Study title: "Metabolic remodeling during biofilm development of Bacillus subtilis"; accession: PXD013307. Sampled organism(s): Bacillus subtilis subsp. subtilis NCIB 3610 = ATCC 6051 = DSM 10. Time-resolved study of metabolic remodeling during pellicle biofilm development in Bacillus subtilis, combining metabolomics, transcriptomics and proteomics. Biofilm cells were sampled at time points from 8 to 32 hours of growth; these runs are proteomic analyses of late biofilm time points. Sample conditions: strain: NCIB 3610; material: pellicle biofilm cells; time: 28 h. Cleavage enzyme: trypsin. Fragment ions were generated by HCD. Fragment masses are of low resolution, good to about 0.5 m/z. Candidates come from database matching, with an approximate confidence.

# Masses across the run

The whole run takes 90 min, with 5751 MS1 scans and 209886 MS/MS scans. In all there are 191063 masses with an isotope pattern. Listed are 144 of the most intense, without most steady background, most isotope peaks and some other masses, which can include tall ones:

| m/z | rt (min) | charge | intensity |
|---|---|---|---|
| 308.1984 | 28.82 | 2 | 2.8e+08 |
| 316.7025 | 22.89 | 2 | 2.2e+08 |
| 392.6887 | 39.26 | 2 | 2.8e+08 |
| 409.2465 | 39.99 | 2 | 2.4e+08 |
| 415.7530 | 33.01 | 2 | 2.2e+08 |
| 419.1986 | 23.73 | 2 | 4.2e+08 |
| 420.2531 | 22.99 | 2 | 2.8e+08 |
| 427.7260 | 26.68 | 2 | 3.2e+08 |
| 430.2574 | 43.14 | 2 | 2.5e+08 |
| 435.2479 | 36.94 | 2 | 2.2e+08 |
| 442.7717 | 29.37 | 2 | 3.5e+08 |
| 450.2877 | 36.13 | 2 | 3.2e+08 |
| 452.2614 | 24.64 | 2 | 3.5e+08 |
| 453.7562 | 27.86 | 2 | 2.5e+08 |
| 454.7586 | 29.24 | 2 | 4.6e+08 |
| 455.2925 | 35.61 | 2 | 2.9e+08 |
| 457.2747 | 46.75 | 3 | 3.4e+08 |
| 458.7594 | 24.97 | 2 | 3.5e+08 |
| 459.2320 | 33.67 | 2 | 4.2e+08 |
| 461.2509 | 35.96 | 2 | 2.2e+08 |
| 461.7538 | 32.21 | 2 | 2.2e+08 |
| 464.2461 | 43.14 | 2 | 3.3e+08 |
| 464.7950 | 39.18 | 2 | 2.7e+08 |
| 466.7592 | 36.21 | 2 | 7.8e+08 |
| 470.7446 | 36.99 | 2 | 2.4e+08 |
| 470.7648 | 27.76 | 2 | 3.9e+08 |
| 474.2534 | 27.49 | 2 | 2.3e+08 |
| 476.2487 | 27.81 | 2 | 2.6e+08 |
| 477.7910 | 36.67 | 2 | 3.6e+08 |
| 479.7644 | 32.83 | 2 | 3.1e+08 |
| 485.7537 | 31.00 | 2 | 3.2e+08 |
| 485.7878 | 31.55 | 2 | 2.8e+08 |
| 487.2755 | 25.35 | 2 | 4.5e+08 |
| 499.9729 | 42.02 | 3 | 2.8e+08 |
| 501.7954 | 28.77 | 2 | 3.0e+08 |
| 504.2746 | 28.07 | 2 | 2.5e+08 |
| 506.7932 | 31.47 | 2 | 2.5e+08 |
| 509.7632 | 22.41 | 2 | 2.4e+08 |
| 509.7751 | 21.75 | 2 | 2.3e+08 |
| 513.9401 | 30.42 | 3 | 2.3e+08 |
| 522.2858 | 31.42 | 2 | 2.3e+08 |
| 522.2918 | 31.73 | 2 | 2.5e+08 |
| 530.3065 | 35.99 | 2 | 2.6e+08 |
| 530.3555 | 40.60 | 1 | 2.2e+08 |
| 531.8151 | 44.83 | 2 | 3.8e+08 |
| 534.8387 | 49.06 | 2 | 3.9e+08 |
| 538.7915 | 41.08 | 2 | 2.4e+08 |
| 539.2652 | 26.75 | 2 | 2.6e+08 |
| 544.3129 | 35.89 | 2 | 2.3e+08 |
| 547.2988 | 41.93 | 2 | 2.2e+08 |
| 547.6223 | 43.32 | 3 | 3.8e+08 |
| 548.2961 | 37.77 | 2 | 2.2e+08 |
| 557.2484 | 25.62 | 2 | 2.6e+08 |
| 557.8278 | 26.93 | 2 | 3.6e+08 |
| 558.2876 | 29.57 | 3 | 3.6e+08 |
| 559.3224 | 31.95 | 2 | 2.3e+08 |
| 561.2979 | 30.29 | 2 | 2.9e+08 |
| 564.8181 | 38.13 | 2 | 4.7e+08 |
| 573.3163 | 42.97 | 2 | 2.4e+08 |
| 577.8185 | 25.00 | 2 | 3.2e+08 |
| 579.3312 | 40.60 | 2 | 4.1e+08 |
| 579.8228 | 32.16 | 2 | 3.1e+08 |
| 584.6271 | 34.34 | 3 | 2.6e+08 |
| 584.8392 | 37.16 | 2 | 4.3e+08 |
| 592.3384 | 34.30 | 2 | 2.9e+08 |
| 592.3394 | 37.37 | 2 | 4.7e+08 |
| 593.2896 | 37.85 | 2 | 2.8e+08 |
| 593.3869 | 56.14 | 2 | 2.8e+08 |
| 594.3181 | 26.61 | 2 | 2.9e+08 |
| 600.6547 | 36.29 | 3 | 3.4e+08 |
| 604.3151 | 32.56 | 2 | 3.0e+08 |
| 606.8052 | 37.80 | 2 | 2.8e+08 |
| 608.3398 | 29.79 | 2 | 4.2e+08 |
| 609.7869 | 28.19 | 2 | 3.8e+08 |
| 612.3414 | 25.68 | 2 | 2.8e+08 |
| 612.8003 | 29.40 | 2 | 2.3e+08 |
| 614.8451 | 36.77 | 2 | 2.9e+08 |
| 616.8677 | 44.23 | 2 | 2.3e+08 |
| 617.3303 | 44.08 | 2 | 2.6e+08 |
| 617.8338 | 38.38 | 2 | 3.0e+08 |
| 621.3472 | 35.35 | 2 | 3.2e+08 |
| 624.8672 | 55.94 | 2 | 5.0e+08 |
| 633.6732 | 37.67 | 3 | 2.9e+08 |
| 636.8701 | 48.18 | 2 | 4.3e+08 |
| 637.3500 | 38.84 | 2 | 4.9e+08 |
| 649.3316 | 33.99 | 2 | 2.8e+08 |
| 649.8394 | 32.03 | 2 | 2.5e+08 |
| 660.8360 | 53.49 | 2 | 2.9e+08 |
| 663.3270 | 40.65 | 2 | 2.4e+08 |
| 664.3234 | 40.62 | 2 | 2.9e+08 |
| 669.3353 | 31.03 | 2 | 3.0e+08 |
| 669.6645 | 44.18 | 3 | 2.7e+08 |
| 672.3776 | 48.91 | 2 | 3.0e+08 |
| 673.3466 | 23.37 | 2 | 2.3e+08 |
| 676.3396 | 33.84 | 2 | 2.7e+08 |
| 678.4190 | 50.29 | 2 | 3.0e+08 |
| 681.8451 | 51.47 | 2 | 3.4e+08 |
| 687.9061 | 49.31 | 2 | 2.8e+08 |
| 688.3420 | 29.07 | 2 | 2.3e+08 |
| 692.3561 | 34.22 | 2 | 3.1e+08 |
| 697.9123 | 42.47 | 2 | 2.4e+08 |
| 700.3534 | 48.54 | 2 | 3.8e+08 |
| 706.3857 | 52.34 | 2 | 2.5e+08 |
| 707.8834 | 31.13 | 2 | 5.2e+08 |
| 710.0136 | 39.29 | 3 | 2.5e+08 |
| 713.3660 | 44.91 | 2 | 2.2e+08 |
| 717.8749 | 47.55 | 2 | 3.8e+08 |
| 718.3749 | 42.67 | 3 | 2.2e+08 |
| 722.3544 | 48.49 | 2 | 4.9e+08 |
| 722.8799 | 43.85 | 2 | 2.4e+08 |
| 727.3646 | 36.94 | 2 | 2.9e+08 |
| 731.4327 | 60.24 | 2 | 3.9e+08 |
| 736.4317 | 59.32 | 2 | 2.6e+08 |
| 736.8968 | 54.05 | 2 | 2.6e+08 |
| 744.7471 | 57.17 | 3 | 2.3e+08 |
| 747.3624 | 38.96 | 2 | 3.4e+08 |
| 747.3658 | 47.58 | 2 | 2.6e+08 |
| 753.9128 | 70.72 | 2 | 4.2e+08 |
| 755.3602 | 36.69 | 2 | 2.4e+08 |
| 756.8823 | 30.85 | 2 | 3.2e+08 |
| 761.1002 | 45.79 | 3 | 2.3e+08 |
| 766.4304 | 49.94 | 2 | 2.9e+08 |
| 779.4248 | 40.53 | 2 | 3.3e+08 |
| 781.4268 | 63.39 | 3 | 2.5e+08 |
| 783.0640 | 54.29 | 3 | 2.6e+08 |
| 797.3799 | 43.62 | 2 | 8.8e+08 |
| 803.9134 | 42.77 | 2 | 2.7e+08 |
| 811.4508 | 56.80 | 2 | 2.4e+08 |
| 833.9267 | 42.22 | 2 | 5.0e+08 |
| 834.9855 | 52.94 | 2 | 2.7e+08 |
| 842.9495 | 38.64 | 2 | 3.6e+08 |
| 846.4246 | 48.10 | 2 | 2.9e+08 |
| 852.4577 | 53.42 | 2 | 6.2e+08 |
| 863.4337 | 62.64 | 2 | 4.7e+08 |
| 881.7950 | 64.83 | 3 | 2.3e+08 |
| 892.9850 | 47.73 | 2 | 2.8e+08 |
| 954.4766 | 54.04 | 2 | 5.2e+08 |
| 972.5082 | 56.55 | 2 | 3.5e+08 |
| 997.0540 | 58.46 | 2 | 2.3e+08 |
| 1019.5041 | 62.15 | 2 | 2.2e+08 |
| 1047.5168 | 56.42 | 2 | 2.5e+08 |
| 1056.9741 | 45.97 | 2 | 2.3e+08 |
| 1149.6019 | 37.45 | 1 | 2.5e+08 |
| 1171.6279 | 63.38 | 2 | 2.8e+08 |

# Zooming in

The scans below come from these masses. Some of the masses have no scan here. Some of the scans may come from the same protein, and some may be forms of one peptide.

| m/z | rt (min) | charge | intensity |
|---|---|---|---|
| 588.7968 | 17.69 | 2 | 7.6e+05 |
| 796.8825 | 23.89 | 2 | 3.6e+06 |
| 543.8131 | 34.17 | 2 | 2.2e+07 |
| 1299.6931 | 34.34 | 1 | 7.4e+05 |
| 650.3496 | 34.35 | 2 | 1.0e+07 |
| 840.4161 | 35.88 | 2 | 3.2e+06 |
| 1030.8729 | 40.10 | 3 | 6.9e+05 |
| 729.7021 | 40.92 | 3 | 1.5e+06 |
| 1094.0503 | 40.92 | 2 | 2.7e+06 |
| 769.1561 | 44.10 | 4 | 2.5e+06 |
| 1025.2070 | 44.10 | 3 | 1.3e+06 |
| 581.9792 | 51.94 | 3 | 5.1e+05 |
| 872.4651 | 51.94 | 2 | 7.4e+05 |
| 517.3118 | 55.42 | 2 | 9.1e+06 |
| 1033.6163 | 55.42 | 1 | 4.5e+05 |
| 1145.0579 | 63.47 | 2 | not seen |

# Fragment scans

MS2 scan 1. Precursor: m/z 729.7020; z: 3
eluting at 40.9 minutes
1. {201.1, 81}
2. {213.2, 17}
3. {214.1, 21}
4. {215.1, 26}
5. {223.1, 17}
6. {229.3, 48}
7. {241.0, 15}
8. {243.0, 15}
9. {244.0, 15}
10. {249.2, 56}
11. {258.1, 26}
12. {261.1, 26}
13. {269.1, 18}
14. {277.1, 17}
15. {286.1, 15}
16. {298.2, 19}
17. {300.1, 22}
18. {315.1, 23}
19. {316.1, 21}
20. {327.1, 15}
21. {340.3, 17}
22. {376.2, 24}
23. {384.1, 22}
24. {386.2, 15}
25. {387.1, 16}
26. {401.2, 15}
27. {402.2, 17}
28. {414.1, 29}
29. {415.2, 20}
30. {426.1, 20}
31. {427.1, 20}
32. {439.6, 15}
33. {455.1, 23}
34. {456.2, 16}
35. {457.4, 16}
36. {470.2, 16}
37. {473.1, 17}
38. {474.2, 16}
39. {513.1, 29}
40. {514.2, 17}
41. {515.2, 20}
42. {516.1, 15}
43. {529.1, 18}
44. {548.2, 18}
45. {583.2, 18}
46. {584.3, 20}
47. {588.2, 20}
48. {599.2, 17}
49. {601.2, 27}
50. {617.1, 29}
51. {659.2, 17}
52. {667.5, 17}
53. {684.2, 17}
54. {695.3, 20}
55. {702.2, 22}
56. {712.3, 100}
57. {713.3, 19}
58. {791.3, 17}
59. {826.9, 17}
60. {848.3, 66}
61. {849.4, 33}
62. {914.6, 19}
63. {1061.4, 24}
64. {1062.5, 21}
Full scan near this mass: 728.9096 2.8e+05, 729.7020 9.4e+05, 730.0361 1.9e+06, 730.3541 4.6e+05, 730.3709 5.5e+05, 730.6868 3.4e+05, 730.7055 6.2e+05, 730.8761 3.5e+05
Putative peptide: DIANVSGEQIVNVGSTNIDNK
Match confidence: high
From: L-asparaginase 2 (ansZ, O34482)
Fragment matches:
201.1 → a2
229.3 → b2
261.1 → y2
300.1 → b3
376.2 → y3
414.1 → b4
513.1 → b5
583.2 → b6-NH3
791.3 → y7
848.3 → y8
849.4 → y8 M+1
1061.4 → y10

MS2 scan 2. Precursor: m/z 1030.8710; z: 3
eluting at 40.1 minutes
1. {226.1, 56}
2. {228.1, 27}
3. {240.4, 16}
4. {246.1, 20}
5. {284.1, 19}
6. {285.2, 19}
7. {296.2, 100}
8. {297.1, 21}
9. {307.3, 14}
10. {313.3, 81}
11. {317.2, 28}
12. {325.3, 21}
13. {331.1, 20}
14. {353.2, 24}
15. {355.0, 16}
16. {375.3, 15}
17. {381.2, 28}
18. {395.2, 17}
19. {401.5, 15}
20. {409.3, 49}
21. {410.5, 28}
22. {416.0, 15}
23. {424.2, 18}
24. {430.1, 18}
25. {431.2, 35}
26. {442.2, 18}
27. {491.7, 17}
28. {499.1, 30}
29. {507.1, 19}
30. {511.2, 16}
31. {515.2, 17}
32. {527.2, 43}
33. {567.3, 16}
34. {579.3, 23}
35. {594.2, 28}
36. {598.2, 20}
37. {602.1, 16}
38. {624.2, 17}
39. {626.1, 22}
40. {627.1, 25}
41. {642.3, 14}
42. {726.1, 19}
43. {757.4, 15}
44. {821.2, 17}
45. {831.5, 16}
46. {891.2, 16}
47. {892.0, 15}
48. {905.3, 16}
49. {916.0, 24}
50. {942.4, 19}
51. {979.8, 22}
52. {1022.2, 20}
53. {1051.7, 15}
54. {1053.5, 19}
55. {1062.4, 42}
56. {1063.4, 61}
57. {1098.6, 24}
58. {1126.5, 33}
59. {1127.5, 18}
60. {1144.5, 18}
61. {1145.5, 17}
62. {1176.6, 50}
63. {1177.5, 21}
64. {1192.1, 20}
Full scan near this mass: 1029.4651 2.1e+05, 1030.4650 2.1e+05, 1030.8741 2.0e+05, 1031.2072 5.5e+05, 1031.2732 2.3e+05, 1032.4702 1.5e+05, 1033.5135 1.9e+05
Putative peptide: SDKPVVIVGSM(ox)RPSTAISADGPSNLYNAVK at M+1
Match confidence: fairly high
From: L-asparaginase 2 (ansZ, O34482)
Fragment matches:
228.1 → y2-H2O
246.1 → y2
317.2 → y3
331.1 → b3
431.2 → y4
491.7 → b10^2
527.2 → b5
594.2 → y5
626.1 → b6
821.2 → y7 or b16^2
1062.4 → y10
1126.5 → y22^2
1176.6 → y23^2
1192.1 → b24^2

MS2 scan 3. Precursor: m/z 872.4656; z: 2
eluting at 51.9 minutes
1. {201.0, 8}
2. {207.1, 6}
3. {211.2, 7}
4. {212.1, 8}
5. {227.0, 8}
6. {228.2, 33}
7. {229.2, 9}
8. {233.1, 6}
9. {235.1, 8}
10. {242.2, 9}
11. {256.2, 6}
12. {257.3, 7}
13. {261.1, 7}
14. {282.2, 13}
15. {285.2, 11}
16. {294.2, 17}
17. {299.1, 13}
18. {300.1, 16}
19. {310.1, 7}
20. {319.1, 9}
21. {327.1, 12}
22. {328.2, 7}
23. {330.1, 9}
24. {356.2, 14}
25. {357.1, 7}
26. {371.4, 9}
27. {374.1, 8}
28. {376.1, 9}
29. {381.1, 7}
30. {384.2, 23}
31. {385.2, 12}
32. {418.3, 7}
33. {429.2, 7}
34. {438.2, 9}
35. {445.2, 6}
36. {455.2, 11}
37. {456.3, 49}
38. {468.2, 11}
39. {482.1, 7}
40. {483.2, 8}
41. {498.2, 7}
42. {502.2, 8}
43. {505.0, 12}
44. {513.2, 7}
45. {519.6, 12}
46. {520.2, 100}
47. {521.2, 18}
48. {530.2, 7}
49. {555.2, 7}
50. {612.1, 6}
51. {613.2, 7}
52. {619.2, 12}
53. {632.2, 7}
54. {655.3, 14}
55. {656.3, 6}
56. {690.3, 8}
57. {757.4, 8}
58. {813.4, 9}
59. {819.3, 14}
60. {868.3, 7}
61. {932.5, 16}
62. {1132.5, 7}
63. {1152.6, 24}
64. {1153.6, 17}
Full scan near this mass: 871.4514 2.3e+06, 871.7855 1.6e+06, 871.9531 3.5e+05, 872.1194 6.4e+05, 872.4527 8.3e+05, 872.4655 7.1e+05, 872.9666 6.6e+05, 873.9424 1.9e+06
Putative peptide: AGVVGVESLIEAVPEM(ox)K
Match confidence: high
From: L-asparaginase 2 (ansZ, O34482)
Fragment matches:
228.2 → b3
294.2 → y2
299.1 → a4
327.1 → b4
356.2 → a5
384.2 → b5
455.2 → a6
483.2 → b6
502.2 → y4-H2O
520.2 → y4
521.2 → y4 M+1
612.1 → b7
619.2 → y5
690.3 → y6
819.3 → y7
932.5 → y8
1132.5 → y10

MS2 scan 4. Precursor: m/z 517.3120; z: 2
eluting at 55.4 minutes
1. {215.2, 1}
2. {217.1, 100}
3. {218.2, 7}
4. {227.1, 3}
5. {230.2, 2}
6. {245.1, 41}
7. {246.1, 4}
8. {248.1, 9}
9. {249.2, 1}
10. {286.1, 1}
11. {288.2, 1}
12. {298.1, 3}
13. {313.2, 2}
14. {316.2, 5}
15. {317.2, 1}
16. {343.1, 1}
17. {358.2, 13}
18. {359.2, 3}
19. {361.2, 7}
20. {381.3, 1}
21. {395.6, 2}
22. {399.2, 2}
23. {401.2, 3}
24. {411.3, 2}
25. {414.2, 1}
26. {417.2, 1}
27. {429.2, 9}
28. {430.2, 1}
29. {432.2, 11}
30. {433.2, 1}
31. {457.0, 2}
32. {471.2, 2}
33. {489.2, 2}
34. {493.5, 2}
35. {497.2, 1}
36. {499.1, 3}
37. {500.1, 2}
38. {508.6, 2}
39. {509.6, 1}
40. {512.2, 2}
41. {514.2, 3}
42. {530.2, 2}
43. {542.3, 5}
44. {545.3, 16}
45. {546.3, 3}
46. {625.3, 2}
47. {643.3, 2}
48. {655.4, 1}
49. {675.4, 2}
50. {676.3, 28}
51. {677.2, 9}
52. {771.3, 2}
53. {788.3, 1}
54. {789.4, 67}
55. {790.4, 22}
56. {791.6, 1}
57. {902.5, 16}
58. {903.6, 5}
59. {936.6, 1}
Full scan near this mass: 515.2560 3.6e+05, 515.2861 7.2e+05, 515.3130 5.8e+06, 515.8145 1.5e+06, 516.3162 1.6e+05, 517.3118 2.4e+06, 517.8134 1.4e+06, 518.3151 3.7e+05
Putative peptide: MLLMLALTK
Match confidence: high
From: L-asparaginase 2 (ansZ, O34482)
Fragment matches:
217.1 → a2
227.1 → b2-H2O
245.1 → b2
248.1 → y2
358.2 → b3
359.2 → b3 M+1
361.2 → y3
432.2 → y4
433.2 → y4 M+1
545.3 → y5
546.3 → y5 M+1
676.3 → y6
677.2 → y6 M+1
771.3 → y7-H2O
789.4 → y7
790.4 → y7 M+1
902.5 → y8
903.6 → y8 M+1

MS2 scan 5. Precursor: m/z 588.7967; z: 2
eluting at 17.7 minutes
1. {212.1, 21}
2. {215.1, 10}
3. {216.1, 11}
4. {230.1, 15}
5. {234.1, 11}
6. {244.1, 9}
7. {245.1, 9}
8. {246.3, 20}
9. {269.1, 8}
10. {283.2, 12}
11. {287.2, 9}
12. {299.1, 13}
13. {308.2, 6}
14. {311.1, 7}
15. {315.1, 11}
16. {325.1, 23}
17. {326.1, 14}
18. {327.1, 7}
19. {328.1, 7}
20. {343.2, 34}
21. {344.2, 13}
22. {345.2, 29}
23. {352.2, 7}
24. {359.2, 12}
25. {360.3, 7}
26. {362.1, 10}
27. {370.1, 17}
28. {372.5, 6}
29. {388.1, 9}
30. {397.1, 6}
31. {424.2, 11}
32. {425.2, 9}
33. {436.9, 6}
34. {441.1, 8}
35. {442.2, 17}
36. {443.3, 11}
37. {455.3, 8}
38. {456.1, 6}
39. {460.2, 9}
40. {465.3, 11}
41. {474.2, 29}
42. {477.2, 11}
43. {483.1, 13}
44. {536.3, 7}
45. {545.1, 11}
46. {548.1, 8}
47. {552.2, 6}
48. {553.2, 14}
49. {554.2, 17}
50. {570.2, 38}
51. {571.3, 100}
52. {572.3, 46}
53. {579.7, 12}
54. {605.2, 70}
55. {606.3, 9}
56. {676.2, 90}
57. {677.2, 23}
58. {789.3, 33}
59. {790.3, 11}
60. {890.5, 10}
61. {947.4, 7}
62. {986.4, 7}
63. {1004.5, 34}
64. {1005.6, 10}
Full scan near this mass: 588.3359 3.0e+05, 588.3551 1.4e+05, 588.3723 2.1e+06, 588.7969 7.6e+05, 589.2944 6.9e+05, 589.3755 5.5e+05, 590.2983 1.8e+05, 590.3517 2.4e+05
Putative peptide: ATGGTIAGADQSK
Match confidence: high
From: L-asparaginase 2 (ansZ, O34482)
Fragment matches:
212.1 → b3-H2O
216.1 → y2-H2O
230.1 → b3
234.1 → y2
269.1 → b4-H2O
287.2 → b4
345.2 → y3-NH3
362.1 → y3
370.1 → b5-H2O
388.1 → b5
460.2 → y4-NH3
474.2 → y10^2
477.2 → y4
483.1 → b6-H2O
548.1 → y5
553.2 → y12^2
554.2 → b7-H2O
579.7 → p-H2O^2
605.2 → y6
606.3 → y6 M+1
676.2 → y7
677.2 → y7 M+1
789.3 → y8
790.3 → y8 M+1
890.5 → y9
947.4 → y10
986.4 → y11-H2O
1004.5 → y11
1005.6 → y11 M+1

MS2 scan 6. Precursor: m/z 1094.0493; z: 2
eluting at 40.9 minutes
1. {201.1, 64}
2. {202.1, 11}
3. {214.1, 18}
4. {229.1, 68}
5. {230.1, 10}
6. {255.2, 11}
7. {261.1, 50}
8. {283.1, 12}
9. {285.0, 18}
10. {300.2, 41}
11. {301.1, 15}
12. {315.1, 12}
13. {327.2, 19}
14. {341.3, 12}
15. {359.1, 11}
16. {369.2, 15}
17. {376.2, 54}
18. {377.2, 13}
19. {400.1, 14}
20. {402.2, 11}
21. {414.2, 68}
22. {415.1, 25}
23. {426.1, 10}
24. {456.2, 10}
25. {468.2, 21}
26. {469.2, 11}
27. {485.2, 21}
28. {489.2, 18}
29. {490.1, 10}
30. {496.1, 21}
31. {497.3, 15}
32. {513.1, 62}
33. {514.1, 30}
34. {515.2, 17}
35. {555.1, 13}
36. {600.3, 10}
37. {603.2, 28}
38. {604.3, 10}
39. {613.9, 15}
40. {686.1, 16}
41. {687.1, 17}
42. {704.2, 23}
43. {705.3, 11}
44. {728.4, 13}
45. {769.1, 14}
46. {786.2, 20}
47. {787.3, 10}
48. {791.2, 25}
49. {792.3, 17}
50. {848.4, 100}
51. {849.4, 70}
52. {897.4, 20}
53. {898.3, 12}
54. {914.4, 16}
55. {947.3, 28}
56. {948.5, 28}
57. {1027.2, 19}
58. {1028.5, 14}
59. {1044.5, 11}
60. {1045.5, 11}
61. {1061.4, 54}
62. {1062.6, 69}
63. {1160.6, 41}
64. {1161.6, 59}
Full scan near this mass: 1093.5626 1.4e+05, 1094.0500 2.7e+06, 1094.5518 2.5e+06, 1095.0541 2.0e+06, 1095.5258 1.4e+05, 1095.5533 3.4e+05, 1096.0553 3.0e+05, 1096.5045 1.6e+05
Same neutral mass as scan 1, in a different charge state and at about the same time. The peaks in common include that scan's b3, b4, b5, y2, y3, y7, y8 and y10.
Putative peptide: DIANVSGEQIVNVGSTNIDNK
Match confidence: high
From: L-asparaginase 2 (ansZ, O34482)
Fragment matches:
201.1 → a2
229.1 → b2
261.1 → y2
300.2 → b3
359.1 → y3-NH3
376.2 → y3
377.2 → y3 M+1
414.2 → b4
415.1 → b4 M+1
485.2 → a5
489.2 → y4
496.1 → b5-NH3
513.1 → b5
600.3 → b6
603.2 → y5
604.3 → y5 M+1
704.2 → y6
705.3 → y6 M+1
786.2 → b8
787.3 → b8 M+1
791.2 → y7
848.4 → y8
849.4 → y8 M+1
897.4 → b9-NH3
898.3 → b9-NH3 M+1
914.4 → b9
947.3 → y9
1044.5 → y10-NH3
1061.4 → y10
1160.6 → y11

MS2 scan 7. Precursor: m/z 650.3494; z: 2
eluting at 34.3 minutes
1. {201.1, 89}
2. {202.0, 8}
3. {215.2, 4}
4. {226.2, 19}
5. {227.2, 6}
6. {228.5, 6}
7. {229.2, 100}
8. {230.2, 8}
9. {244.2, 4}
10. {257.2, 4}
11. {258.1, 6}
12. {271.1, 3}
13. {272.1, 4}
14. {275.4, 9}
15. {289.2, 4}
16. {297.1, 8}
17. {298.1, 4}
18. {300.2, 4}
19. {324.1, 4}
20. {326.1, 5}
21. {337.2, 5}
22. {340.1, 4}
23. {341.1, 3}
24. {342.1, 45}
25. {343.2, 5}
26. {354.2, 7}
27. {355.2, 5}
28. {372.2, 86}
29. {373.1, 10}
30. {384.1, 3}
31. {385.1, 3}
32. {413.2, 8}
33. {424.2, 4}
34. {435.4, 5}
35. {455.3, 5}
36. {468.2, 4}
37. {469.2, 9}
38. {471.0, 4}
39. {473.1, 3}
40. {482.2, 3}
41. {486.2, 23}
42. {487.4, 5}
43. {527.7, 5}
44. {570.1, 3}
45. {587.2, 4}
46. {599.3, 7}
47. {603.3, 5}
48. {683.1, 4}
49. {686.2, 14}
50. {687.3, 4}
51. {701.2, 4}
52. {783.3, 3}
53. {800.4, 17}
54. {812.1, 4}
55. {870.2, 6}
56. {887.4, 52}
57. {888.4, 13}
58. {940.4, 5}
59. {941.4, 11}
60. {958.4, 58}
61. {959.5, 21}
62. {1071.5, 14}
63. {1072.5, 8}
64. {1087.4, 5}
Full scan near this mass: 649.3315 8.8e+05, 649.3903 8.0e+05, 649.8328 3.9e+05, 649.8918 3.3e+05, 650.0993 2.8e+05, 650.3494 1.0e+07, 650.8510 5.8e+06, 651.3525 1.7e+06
Putative peptide: DLLASNSLNPQK
Match confidence: high
From: L-asparaginase 2 (ansZ, O34482)
Fragment matches:
201.1 → a2
229.2 → b2
257.2 → y2-H2O
258.1 → y2-NH3
324.1 → b3-H2O
342.1 → b3
354.2 → y3-H2O
372.2 → y3
373.1 → y3 M+1
413.2 → b4
468.2 → y4-H2O
469.2 → y4-NH3
482.2 → b5-H2O
486.2 → y4
599.3 → y5
686.2 → y6
687.3 → y6 M+1
701.2 → b7
783.3 → y7-NH3
800.4 → y7
887.4 → y8
888.4 → y8 M+1
940.4 → y9-H2O
941.4 → y9-NH3
958.4 → y9
959.5 → y9 M+1
1071.5 → y10
1072.5 → y10 M+1

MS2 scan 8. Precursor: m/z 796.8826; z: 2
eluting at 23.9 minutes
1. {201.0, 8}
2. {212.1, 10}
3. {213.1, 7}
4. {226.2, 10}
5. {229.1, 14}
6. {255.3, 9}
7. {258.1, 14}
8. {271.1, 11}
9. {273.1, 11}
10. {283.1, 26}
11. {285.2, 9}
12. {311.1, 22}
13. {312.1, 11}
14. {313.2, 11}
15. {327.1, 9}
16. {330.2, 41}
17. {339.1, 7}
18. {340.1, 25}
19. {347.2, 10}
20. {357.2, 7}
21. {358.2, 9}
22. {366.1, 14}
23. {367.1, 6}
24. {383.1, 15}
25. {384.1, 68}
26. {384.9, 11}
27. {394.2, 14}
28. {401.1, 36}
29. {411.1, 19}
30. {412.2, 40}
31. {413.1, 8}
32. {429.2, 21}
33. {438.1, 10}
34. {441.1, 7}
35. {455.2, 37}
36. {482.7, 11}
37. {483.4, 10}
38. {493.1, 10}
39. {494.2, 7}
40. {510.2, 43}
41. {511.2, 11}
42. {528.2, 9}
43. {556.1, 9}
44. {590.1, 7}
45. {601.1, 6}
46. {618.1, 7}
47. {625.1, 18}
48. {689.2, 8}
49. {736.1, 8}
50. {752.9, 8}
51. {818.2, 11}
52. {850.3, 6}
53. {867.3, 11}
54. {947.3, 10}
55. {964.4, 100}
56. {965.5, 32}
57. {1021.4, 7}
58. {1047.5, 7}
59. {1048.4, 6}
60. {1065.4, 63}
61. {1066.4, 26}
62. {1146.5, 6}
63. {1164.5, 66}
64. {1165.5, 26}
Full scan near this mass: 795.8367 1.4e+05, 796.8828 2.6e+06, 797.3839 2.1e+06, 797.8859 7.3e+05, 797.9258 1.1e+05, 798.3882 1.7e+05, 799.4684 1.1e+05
Putative peptide: TGNGVVTPNQDYAEK
Match confidence: high
From: L-asparaginase 2 (ansZ, O34482)
Fragment matches:
258.1 → y2-H2O
273.1 → b3
313.2 → b4-NH3
330.2 → b4
347.2 → y3
401.1 → a5
411.1 → b5-H2O
412.2 → b5-NH3
413.1 → b5-NH3 M+1
429.2 → b5
482.7 → y8^2
493.1 → y4-NH3
510.2 → y4
528.2 → b6
850.3 → y7-NH3
867.3 → y7
964.4 → y8
965.5 → y8 M+1
1047.5 → y9-H2O
1065.4 → y9
1066.4 → y9 M+1
1146.5 → y10-H2O
1164.5 → y10
1165.5 → y10 M+1

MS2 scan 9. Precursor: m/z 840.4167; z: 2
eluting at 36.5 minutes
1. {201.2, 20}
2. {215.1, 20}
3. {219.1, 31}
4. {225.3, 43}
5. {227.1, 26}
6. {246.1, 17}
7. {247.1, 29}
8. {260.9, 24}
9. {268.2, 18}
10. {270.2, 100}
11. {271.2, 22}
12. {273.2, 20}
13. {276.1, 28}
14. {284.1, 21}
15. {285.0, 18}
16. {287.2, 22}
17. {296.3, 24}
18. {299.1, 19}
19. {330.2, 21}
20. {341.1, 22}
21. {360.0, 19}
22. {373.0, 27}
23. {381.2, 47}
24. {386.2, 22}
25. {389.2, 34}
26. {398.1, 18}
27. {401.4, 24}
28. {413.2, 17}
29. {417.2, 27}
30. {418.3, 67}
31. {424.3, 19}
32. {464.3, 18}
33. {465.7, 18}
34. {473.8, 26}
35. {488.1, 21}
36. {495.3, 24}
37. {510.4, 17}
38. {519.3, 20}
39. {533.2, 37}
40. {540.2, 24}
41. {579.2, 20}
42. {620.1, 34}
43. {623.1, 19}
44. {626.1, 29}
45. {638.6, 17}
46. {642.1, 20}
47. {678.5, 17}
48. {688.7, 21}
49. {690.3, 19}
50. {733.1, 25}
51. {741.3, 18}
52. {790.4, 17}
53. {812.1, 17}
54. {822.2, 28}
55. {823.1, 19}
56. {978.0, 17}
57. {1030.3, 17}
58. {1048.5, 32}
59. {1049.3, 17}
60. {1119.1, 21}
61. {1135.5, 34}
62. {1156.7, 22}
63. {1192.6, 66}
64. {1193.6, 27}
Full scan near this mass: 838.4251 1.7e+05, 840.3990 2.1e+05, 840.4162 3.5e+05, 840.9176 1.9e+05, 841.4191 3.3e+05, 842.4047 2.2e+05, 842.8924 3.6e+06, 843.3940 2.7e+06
Putative peptide: GIVFAGSGNGSLSDAAEK
Match confidence: high
From: L-asparaginase 2 (ansZ, O34482)
Fragment matches:
270.2 → b3
276.1 → y2
389.2 → a4
417.2 → b4
418.3 → y4
533.2 → y5
812.1 → y17^2
1048.5 → y11
1049.3 → y11 M+1
1135.5 → y12
1192.6 → y13
1193.6 → y13 M+1

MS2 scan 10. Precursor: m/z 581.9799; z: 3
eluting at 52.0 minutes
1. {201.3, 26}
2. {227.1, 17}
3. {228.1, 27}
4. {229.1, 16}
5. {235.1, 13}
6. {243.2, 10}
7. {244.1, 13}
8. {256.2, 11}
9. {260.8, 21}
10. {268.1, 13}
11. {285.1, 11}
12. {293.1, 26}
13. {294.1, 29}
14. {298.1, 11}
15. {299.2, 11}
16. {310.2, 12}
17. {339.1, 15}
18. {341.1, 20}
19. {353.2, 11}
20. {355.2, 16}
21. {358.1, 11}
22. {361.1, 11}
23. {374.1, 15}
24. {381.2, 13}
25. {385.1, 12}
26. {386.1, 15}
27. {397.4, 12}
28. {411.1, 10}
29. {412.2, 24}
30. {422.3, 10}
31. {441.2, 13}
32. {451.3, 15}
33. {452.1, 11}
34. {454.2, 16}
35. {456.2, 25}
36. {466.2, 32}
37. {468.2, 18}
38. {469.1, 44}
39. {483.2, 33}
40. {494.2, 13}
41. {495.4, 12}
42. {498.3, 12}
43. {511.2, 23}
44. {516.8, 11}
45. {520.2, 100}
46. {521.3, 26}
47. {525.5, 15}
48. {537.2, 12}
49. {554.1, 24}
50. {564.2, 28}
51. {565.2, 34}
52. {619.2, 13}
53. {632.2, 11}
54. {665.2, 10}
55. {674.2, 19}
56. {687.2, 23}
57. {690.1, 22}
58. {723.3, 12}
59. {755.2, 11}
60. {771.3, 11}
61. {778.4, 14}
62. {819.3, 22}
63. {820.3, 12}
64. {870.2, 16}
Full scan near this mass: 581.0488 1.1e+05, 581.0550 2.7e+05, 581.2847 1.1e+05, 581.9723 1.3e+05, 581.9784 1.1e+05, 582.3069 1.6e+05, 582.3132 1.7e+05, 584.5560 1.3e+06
Same neutral mass as scan 3, in a different charge state and at about the same time. The peaks in common include scan 3's b3, b6, y2, y4, y5, y6 and y7.
Putative peptide: AGVVGVESLIEAVPEM(ox)K
Match confidence: fairly high
From: L-asparaginase 2 (ansZ, O34482)
Fragment matches:
228.1 → b3
294.1 → y2
483.2 → b6
520.2 → y4
521.3 → y4 M+1
619.2 → y5
690.1 → y6
819.3 → y7
820.3 → y7 M+1

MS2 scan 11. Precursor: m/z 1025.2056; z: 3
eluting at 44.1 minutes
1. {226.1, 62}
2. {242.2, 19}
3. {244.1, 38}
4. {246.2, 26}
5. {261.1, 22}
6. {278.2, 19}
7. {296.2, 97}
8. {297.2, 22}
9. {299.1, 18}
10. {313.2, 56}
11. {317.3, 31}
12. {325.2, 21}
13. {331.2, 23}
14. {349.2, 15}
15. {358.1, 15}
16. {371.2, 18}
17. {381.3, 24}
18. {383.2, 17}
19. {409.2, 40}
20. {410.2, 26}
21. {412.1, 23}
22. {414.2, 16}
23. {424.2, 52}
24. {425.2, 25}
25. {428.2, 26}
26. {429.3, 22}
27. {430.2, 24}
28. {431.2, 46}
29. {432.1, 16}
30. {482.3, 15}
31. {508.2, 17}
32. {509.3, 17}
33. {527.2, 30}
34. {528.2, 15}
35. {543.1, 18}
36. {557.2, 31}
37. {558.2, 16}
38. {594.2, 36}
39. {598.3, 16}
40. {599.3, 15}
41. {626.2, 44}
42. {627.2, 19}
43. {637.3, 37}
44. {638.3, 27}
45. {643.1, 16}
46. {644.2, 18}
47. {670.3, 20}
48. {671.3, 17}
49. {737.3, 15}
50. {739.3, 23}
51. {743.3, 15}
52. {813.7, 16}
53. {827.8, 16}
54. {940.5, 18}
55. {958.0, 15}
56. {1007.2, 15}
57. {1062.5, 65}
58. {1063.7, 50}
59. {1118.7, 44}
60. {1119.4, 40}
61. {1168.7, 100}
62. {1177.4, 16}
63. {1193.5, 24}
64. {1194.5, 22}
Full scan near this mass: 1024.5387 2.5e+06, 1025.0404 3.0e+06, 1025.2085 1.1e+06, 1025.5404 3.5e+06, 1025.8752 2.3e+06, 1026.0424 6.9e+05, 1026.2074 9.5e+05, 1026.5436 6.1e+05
Putative peptide: SDKPVVIVGSMRPSTAISADGPSNLYNAVK
Match confidence: fairly high
From: L-asparaginase 2 (ansZ, O34482)
Fragment matches:
246.2 → y2
317.3 → y3
331.2 → b3
414.2 → y4-NH3
428.2 → b4
431.2 → y4
432.1 → y4 M+1
509.3 → b5-H2O
527.2 → b5
557.2 → b11^2
594.2 → y5
598.3 → a6
626.2 → b6
627.2 → b6 M+1
739.3 → b7
813.7 → b16^2
958.0 → y28^3
1062.5 → y10
1063.7 → y10 M+1
1118.7 → y22^2
1177.4 → y11

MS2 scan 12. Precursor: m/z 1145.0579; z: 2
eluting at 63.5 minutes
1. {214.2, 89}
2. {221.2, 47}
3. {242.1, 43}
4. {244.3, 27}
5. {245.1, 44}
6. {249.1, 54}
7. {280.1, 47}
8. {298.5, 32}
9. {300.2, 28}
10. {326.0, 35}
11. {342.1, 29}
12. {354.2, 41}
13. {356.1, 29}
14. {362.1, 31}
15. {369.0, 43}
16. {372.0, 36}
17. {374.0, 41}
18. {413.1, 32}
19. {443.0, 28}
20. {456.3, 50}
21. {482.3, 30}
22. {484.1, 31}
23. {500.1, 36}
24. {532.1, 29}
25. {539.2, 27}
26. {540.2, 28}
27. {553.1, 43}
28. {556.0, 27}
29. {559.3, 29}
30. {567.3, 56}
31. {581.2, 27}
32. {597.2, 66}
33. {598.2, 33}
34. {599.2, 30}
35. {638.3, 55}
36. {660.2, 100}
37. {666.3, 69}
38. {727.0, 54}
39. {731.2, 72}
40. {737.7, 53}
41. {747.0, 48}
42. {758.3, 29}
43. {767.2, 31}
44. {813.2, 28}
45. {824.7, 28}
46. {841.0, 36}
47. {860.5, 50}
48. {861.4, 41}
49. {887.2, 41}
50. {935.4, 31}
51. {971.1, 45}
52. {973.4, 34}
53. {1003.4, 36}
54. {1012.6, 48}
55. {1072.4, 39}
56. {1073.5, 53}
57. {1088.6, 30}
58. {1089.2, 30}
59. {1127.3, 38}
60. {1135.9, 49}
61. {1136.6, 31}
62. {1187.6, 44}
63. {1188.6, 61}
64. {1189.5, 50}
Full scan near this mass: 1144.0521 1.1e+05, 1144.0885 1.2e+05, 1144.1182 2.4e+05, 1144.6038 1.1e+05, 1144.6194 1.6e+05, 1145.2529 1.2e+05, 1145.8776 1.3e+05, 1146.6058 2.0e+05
Putative peptide: none found

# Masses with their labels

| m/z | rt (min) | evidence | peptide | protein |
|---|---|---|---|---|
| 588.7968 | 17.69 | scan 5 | ATGGTIAGADQSK | ansZ |
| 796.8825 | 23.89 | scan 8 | TGNGVVTPNQDYAEK | ansZ |
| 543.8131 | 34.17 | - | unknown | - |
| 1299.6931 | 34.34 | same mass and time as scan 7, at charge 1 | DLLASNSLNPQK | ansZ |
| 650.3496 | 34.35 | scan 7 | DLLASNSLNPQK | ansZ |
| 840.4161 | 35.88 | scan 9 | GIVFAGSGNGSLSDAAEK | ansZ |
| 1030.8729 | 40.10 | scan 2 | SDKPVVIVGSM(ox)RPSTAISADGPSNLYNAVK at M+1 | ansZ |
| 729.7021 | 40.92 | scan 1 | DIANVSGEQIVNVGSTNIDNK | ansZ |
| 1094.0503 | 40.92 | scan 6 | DIANVSGEQIVNVGSTNIDNK | ansZ |
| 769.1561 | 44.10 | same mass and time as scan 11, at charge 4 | SDKPVVIVGSMRPSTAISADGPSNLYNAVK | ansZ |
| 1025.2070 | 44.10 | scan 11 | SDKPVVIVGSMRPSTAISADGPSNLYNAVK | ansZ |
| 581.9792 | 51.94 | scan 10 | AGVVGVESLIEAVPEM(ox)K | ansZ |
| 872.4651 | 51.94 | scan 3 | AGVVGVESLIEAVPEM(ox)K | ansZ |
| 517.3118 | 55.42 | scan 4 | MLLMLALTK | ansZ |
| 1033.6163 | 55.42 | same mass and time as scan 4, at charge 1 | MLLMLALTK | ansZ |
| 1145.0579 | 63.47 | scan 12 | unknown | - |

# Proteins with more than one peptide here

- Scans 1, 2, 3, 4, 5, 6, 7, 8, 9, 10 and 11: 8 peptides of L-asparaginase 2 (ansZ, O34482). These scans cover residues 57-69, 77-114, 157-186, 289-306, 324-350 and 353-361 of its 375 residues.